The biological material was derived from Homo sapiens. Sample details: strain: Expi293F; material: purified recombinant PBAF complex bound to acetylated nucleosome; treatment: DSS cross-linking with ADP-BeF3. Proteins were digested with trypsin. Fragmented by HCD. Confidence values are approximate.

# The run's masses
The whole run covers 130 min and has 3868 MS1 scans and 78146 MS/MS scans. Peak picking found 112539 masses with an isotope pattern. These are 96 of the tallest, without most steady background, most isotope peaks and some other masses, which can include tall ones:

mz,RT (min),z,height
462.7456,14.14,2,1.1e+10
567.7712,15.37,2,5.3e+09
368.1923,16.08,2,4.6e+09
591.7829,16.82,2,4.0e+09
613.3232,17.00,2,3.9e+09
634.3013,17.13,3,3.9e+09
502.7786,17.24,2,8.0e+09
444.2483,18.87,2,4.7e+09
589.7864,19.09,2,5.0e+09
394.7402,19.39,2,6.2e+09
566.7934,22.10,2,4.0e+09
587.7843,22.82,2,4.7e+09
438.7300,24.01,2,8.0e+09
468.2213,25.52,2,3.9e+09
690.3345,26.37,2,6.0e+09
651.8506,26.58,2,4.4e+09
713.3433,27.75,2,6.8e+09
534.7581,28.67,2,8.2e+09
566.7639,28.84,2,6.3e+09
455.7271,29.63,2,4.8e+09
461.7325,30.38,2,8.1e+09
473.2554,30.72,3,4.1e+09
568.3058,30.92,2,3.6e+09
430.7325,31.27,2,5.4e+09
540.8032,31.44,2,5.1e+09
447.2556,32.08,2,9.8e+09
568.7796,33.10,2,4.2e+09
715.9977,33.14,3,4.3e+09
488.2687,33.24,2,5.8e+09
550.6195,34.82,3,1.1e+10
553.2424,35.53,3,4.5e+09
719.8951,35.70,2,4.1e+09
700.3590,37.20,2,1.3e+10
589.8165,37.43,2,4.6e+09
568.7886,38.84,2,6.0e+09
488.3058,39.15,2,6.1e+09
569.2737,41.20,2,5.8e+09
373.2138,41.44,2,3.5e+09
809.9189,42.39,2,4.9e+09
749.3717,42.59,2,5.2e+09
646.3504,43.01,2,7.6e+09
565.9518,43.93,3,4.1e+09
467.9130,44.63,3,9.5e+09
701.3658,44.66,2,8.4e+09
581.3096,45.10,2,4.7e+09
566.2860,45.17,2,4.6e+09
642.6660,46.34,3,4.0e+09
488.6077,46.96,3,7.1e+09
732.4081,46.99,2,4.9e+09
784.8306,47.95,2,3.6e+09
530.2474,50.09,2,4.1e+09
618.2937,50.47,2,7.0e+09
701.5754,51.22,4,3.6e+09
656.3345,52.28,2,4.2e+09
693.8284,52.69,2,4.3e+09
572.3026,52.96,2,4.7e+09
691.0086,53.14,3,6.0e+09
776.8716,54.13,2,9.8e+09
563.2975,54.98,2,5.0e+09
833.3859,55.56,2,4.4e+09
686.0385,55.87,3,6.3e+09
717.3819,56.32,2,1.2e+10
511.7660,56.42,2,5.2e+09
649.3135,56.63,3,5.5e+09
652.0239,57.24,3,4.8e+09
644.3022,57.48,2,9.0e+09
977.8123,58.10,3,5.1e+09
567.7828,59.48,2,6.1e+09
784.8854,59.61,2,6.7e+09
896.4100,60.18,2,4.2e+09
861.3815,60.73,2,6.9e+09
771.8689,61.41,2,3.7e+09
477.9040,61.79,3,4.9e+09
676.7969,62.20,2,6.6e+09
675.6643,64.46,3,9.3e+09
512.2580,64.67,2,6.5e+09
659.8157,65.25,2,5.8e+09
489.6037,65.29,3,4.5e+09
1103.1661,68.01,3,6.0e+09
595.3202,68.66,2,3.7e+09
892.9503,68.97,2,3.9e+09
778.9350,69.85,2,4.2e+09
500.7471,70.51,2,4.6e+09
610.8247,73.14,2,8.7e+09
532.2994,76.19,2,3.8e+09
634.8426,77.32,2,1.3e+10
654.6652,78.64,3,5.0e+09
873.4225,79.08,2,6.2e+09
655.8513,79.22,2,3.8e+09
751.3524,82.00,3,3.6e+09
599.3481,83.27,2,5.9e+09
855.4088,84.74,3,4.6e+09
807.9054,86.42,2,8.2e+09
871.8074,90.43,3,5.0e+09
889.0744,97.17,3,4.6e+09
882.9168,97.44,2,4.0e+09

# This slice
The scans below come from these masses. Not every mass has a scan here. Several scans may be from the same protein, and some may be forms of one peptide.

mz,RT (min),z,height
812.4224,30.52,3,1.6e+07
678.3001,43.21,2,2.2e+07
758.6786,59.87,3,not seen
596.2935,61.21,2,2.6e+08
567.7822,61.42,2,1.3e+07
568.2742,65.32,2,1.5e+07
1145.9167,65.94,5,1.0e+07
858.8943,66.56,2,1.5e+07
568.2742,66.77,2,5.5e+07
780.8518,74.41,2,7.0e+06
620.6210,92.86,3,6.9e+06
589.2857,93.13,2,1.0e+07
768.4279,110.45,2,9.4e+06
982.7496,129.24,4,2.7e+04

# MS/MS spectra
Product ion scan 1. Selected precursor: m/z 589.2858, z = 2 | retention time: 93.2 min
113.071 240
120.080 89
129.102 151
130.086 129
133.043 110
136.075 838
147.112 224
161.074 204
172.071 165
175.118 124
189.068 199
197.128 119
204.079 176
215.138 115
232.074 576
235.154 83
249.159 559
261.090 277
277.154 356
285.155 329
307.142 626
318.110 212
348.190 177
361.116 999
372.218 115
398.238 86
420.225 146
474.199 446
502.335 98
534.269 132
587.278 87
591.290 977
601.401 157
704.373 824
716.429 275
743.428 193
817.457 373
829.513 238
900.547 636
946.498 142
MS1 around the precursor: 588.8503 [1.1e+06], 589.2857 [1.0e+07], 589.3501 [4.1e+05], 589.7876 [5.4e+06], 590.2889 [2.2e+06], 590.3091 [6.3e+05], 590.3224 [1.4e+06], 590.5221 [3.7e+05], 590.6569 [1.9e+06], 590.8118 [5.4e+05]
Marked peaks: 129.102: y1-H2O, 130.086: y1-NH3, 133.043: immonium C(cam), 147.112: y1, 172.071: int GN, 204.079: a2, 232.074: b2, 261.090: int ME, 285.155: int LGN, 307.142: y2, 361.116: b3, 398.238: int ILGN, 420.225: y3, 474.199: b4, 534.269: y4, 587.278: b5, 591.290: y5, 704.373: y6, 817.457: y7, 946.498: y8
Possible sequences: {"(carb)-GMEILGNLC(cam)K": 0.90}
Protein: AT-rich interactive domain-containing protein 2 (ARID2, Q68CP9)

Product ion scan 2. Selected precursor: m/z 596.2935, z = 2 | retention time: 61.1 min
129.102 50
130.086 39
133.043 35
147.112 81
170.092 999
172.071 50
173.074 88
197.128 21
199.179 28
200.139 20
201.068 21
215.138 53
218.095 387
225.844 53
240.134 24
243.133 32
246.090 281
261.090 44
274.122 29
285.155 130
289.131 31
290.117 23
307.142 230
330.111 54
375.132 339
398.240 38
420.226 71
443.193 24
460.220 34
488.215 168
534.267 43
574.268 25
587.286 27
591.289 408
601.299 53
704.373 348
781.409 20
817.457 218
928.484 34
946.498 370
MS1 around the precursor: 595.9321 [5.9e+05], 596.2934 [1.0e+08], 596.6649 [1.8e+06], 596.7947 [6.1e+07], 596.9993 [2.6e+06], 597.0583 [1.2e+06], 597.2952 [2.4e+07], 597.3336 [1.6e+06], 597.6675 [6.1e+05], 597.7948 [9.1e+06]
Compared with scan 1, the neutral mass is about 14.02 Da heavier. Shared peaks include scan 1's y1, y2, y3, y4, y5, y6, y7 and y8. Shifted by that mass: that scan's b2 to 246.090, b3 to 375.132, b4 to 488.215, b5 to 601.299.
Marked peaks: 129.102: y1-H2O, 130.086: y1-NH3, 133.043: immonium C(cam), 147.112: y1, 172.071: int GN, 215.138: int EI-CO, 218.095: a2, 243.133: int EI, 246.090: b2, 261.090: int ME, 274.122: int LC(cam), 285.155: int LGN, 289.131: y2-H2O, 290.117: y2-NH3, 307.142: y2, 375.132: b3, 398.240: int ILGN, 420.226: y3, 460.220: a4, 488.215: b4, 534.267: y4, 574.268: y5-NH3, 587.286: p-H2O++, 591.289: y5, 601.299: b5, 704.373: y6, 817.457: y7, 928.484: y8-H2O, 946.498: y8
Possible sequences: {"(cam)-GMEILGNLC(cam)K": 0.60, "GM(cam)EILGNLC(cam)K": 0.10}
Protein: AT-rich interactive domain-containing protein 2 (ARID2, Q68CP9), if the peptide is right

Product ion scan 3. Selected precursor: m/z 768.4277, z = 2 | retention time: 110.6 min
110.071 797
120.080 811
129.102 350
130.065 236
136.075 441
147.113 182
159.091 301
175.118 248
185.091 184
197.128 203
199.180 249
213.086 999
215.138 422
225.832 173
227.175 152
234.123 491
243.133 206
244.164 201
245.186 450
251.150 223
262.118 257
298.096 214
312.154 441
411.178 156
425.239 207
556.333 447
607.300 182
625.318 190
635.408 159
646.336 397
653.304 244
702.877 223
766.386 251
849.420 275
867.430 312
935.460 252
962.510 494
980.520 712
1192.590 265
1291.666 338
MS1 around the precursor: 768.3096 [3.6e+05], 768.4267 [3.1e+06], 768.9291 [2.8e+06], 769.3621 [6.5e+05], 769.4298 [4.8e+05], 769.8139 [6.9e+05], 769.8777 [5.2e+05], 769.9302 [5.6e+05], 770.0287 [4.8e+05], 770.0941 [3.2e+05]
Marked peaks: 110.071: immonium H, 185.091: int PD-CO, 213.086: int PD, 215.138: a2, 227.175: y2-H2O, 243.133: b2, 245.186: y2, 251.150: int HL, 298.096: int C(cam)H, 312.154: int PDV, 411.178: int IC(cam)H, 425.239: int LPDV, 556.333: y5, 646.336: b11++, 653.304: b5, 702.877: b12++, 766.386: b6, 849.420: b7-H2O, 867.430: b7, 962.510: b8-H2O, 980.520: b8, 1192.590: b10, 1291.666: b11
Possible sequences: {"EIIC(cam)HLTLPDVLL": 0.99}
Protein: AT-rich interactive domain-containing protein 2 (ARID2, Q68CP9)

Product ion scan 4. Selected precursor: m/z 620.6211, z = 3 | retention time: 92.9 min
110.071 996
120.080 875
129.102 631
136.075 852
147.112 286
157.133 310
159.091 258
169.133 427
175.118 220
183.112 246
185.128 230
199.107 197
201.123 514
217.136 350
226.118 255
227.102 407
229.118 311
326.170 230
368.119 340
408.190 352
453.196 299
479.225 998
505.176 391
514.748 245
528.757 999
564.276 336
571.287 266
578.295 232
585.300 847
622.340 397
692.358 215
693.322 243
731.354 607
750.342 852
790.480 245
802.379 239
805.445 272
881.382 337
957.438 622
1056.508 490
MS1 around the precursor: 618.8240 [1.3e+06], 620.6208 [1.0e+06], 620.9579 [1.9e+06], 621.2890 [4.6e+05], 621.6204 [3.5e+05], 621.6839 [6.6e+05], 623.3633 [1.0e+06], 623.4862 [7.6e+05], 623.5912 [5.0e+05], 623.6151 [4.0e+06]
Marked peaks: 129.102: y1-H2O, 136.075: immonium Y, 147.112: y1, 201.123: a2, 229.118: b2, 408.190: y3, 479.225: y4, 578.295: y5, 693.322: y6, 750.342: y7, 881.382: y8
Possible sequences: {"EVLYMLTEMGDVAC(cam)TK": 0.99}
Protein: AT-rich interactive domain-containing protein 2 (ARID2, Q68CP9)

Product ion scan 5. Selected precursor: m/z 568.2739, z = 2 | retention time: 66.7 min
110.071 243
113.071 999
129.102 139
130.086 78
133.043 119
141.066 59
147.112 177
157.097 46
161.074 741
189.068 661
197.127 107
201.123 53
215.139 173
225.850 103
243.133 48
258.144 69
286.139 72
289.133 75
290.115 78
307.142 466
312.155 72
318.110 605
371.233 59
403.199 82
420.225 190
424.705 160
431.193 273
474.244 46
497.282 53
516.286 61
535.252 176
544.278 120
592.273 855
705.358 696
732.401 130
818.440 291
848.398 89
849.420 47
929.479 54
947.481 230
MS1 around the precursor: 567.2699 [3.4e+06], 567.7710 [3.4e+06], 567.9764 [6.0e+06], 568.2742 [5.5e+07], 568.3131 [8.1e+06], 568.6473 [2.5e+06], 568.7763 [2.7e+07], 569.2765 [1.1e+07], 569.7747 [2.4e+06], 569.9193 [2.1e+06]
Against scan 1, the neutral mass is about 42.02 Da lighter. Recurring here: that scan's y1, y2 and y3.
Marked peaks: 129.102: y1-H2O, 130.086: y1-NH3, 133.043: immonium C(cam), 147.112: y1, 161.074: a2, 189.068: b2, 215.139: int EI-CO, 243.133: int EI, 286.139: int LGN(deam), 289.133: y2-H2O, 290.115: a3, 307.142: y2, 318.110: b3, 403.199: y3-NH3, 420.225: y3, 431.193: b4, 474.244: y8++, 516.286: a5, 535.252: y4, 544.278: b5, 592.273: y5, 705.358: y6, 818.440: y7, 929.479: y8-H2O, 947.481: y8
Possible sequences: {"GMEILGN(deam)LC(cam)K": 0.99}
Protein: AT-rich interactive domain-containing protein 2 (ARID2, Q68CP9)

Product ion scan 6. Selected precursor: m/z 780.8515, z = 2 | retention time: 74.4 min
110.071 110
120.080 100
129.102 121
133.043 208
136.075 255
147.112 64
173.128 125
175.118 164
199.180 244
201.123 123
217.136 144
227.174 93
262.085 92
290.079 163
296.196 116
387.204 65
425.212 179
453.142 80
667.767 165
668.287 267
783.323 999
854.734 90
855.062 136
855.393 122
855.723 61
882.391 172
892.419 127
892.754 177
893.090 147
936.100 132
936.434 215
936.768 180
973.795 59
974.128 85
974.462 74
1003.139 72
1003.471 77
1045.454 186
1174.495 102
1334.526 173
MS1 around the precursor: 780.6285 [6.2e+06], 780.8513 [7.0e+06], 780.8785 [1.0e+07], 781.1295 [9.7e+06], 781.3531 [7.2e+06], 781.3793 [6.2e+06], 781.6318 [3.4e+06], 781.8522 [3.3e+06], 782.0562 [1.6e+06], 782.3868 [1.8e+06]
Marked peaks: 133.043: immonium C(cam), 136.075: immonium Y, 175.118: y1, 199.180: a2, 227.174: b2, 262.085: int C(cam)E-CO, 290.079: int C(cam)E, 387.204: b3, 425.212: y3, 453.142: int C(cam)EY, 667.767: y10++, 783.323: y6, 882.391: y7, 1045.454: y8, 1174.495: y9, 1334.526: y10
Possible sequences: {"LIC(cam)EYVDQDSYR": 0.99}
Protein: AT-rich interactive domain-containing protein 2 (ARID2, Q68CP9)

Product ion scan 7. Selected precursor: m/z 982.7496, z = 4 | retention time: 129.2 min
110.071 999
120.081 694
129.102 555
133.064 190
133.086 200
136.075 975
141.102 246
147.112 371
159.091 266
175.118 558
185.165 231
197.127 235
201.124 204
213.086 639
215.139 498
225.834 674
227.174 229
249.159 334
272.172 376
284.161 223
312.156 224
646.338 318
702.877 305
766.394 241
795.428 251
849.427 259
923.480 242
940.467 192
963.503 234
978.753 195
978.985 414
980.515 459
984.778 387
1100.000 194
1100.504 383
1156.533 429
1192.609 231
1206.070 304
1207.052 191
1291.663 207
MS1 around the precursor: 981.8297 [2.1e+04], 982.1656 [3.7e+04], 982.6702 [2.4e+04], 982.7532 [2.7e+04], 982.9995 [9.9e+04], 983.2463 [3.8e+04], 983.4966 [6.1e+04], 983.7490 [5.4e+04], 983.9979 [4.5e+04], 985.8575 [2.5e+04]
Marked peaks: 110.071: immonium H, 129.102: y1-H2O, 136.075: immonium Y, 147.112: y1, 201.124: int IS, 213.086: int PD, 215.139: a2, 227.174: int II, 312.156: int PDV, 646.338: b11++, 702.877: b12++, 766.394: b6, 849.427: b7-H2O, 980.515: b8, 1100.000: y19++, 1100.504: y19++ M+1, 1156.533: y20++, 1192.609: b10, 1206.070: y21++, 1291.663: b11
Possible sequences: {"EIIC(cam)HLTLPDVLLVISTLEVLYMLTEM(ox)GDVAC(cam)TK + a sodium ion in place of a proton (+21.982 Da) (site open)": 0.25, "EIIC(cam)HLTLPDVLLVISTLEVLYM(ox)LTEMGDVAC(cam)TK plus a sodium ion in place of a proton (+21.982 Da), site not determined": 0.15}
Protein: AT-rich interactive domain-containing protein 2 (ARID2, Q68CP9), if the peptide is right

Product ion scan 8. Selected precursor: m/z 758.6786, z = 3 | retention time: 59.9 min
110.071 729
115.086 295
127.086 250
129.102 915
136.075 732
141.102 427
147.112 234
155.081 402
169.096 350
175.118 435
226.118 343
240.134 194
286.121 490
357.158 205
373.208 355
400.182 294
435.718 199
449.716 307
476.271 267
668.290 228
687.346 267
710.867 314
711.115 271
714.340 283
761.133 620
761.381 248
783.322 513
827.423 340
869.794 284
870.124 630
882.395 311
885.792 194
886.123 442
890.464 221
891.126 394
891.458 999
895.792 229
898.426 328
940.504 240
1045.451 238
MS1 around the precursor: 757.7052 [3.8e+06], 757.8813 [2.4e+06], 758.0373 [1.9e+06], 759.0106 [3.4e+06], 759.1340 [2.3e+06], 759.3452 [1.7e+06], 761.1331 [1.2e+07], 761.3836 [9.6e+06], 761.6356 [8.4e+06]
Against scan 6, this peptide measures about 713.33 Da heavier. Shared peaks include scan 6's y1, y6, y7 and y8. Shifted by that mass: that scan's b2 to 940.504 (b9 here).
Marked peaks: 136.075: immonium Y, 175.118: y1, 668.290: y5, 714.340: b7, 783.322: y6, 827.423: b8, 882.395: y7, 940.504: b9, 1045.451: y8
Possible sequences: {"KAEDNGVLIC(cam)EYVDQDSYR": 0.90}
Protein: AT-rich interactive domain-containing protein 2 (ARID2, Q68CP9)

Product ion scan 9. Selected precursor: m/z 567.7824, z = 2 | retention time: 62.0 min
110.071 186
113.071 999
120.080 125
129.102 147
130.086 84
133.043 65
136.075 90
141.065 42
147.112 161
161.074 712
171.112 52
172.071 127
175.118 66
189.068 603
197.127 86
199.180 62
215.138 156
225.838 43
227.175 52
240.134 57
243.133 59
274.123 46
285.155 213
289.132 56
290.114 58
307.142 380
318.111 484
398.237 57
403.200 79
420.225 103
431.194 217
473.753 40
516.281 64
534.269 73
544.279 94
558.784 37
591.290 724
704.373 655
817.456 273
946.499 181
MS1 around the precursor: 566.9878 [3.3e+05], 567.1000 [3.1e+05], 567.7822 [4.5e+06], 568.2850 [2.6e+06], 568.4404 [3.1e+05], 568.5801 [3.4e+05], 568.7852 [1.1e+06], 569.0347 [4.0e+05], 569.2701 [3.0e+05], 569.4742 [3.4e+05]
Against scan 5, the neutral mass is about 0.98 Da lighter. Shared peaks include that scan's b2, b3, b4, b5, y1, y2 and y3. Shifted by that mass: scan 5's y4 to 534.269, y5 to 591.290, y6 to 704.373, y7 to 817.456, y8 to 946.499.
Marked peaks: 129.102: y1-H2O, 130.086: y1-NH3, 133.043: immonium C(cam), 147.112: y1, 161.074: a2, 171.112: int LG, 172.071: int GN, 189.068: b2, 199.180: int IL-CO, 215.138: int EI-CO, 227.175: int IL, 243.133: int EI, 274.123: int LC(cam), 285.155: int LGN, 289.132: y2-H2O, 290.114: a3, 307.142: y2, 318.111: b3, 398.237: int ILGN, 403.200: y3-NH3, 420.225: y3, 431.194: b4, 473.753: y8++, 516.281: a5, 534.269: y4, 544.279: b5, 558.784: p-H2O++, 591.290: y5, 704.373: y6, 817.456: y7, 946.499: y8
Possible sequences: {"GMEILGNLC(cam)K": 0.99}
Protein: AT-rich interactive domain-containing protein 2 (ARID2, Q68CP9)

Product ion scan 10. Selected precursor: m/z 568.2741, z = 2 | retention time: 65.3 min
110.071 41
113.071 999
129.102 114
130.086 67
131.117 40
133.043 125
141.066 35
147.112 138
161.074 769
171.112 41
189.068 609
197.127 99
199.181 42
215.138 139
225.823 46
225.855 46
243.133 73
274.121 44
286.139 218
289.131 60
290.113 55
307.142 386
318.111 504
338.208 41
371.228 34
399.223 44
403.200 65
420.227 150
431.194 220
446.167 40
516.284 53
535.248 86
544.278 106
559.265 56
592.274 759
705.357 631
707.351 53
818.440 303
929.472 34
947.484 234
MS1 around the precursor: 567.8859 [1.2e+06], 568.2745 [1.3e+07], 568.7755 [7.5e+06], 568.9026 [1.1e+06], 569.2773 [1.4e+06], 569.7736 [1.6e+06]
Same precursor as scan 5. The peaks in common include scan 5's y1, y2, y3, y4, y5, y6, y7 and y8.
Marked peaks: 129.102: y1-H2O, 130.086: y1-NH3, 133.043: immonium C(cam), 147.112: y1, 161.074: a2, 171.112: int LG, 189.068: b2, 215.138: int EI-CO, 243.133: int EI, 274.121: int LC(cam), 286.139: int LGN(deam), 289.131: y2-H2O, 290.113: a3, 307.142: y2, 318.111: b3, 399.223: int ILGN(deam), 403.200: y3-NH3, 420.227: y3, 431.194: b4, 446.167: int GN(deam)LC(cam), 516.284: a5, 535.248: y4, 544.278: b5, 559.265: p-H2O++, 592.274: y5, 705.357: y6, 818.440: y7, 929.472: y8-H2O, 947.484: y8
Possible sequences: {"GMEILGN(deam)LC(cam)K": 0.99}
Protein: AT-rich interactive domain-containing protein 2 (ARID2, Q68CP9)

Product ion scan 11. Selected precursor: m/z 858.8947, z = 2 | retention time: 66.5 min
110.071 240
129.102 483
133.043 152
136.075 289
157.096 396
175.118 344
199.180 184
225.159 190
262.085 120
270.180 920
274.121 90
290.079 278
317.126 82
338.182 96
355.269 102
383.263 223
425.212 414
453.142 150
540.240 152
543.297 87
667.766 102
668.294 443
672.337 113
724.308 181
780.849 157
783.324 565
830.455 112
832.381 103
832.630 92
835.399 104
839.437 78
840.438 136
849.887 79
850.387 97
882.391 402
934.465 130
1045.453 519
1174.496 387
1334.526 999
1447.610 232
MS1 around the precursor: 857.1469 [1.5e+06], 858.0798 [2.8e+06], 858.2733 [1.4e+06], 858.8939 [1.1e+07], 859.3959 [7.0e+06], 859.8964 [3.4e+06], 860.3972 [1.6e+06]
Relative to scan 6, this peptide measures about 156.09 Da heavier. The peaks in common include scan 6's y1, y3, y6, y7, y8, y9, y10 and y10++. Shifted by that mass: scan 6's b2 to 383.263 (b4 here), b3 to 543.297 (b5 here).
Marked peaks: 129.102: a2, 133.043: immonium C(cam), 136.075: immonium Y, 157.096: b2, 175.118: y1, 262.085: int C(cam)E-CO, 270.180: b3, 274.121: int IC(cam), 290.079: int C(cam)E, 338.182: y2, 355.269: a4, 383.263: b4, 425.212: y3, 453.142: int C(cam)EY, 540.240: y4, 543.297: b5, 667.766: y10++, 668.294: y5, 672.337: b6, 724.308: y11++, 780.849: y12++, 783.324: y6, 835.399: b7, 849.887: p-H2O++, 850.387: p-NH3++, 882.391: y7, 934.465: b8, 1045.453: y8, 1174.496: y9, 1334.526: y10, 1447.610: y11
Possible sequences: {"GVLIC(cam)EYVDQDSYR": 0.99}
Protein: AT-rich interactive domain-containing protein 2 (ARID2, Q68CP9)

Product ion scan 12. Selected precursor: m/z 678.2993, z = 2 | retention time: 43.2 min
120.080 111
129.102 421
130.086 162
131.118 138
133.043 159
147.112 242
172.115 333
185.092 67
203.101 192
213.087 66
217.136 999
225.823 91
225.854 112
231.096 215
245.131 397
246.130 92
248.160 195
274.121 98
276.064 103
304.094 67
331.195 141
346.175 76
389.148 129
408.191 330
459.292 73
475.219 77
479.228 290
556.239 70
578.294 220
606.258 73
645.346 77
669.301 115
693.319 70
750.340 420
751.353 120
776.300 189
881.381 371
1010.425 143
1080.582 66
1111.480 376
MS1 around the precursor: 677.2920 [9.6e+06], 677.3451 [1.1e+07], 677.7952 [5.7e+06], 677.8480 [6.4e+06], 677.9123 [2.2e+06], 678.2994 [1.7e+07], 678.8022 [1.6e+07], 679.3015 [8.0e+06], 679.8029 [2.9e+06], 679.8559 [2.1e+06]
Against scan 4, the neutral mass is about 504.26 Da lighter. Shared peaks include scan 4's y1, y3, y4, y5, y6, y7 and y8.
Marked peaks: 129.102: y1-H2O, 130.086: y1-NH3, 133.043: immonium C(cam), 147.112: y1, 203.101: int TE-CO, 213.087: int TE-H2O, 217.136: a2, 231.096: int TE, 245.131: b2, 248.160: y2, 304.094: int MGD, 346.175: b3, 408.191: y3, 475.219: b4, 479.228: y4, 556.239: y10++, 578.294: y5, 606.258: b5, 669.301: p-H2O++, 693.319: y6, 750.340: y7, 881.381: y8, 1010.425: y9, 1111.480: y10
Possible sequences: {"MLTEMGDVAC(cam)TK": 0.99}
Protein: AT-rich interactive domain-containing protein 2 (ARID2, Q68CP9)

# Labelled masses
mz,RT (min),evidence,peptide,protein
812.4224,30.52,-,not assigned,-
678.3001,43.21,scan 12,MLTEMGDVAC(cam)TK,ARID2
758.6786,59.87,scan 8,KAEDNGVLIC(cam)EYVDQDSYR,ARID2
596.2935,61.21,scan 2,(cam)-GMEILGNLC(cam)K (uncertain),"ARID2, if the peptide is right"
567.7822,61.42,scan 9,GMEILGNLC(cam)K,ARID2
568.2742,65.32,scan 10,GMEILGN(deam)LC(cam)K,ARID2
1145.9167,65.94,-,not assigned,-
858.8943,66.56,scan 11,GVLIC(cam)EYVDQDSYR,ARID2
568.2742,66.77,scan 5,GMEILGN(deam)LC(cam)K,ARID2
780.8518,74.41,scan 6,LIC(cam)EYVDQDSYR,ARID2
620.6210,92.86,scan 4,EVLYMLTEMGDVAC(cam)TK,ARID2
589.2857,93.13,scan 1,(carb)-GMEILGNLC(cam)K,ARID2
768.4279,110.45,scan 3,EIIC(cam)HLTLPDVLL,ARID2
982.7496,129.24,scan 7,EIIC(cam)HLTLPDVLLVISTLEVLYMLTEM(ox)GDVAC(cam)TK with a sodium ion in place of a proton (+21.982 Da); the site is not settled (only a guess),"ARID2, if the peptide is right"

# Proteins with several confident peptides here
- Scans 1, 3, 4, 5, 6, 8, 9, 10, 11 and 12: 7 peptides of AT-rich interactive domain-containing protein 2 (ARID2, Q68CP9). These scans cover residues 374-414 and 420-435 of its 1835 residues. Scans 2 and 7 may belong here too.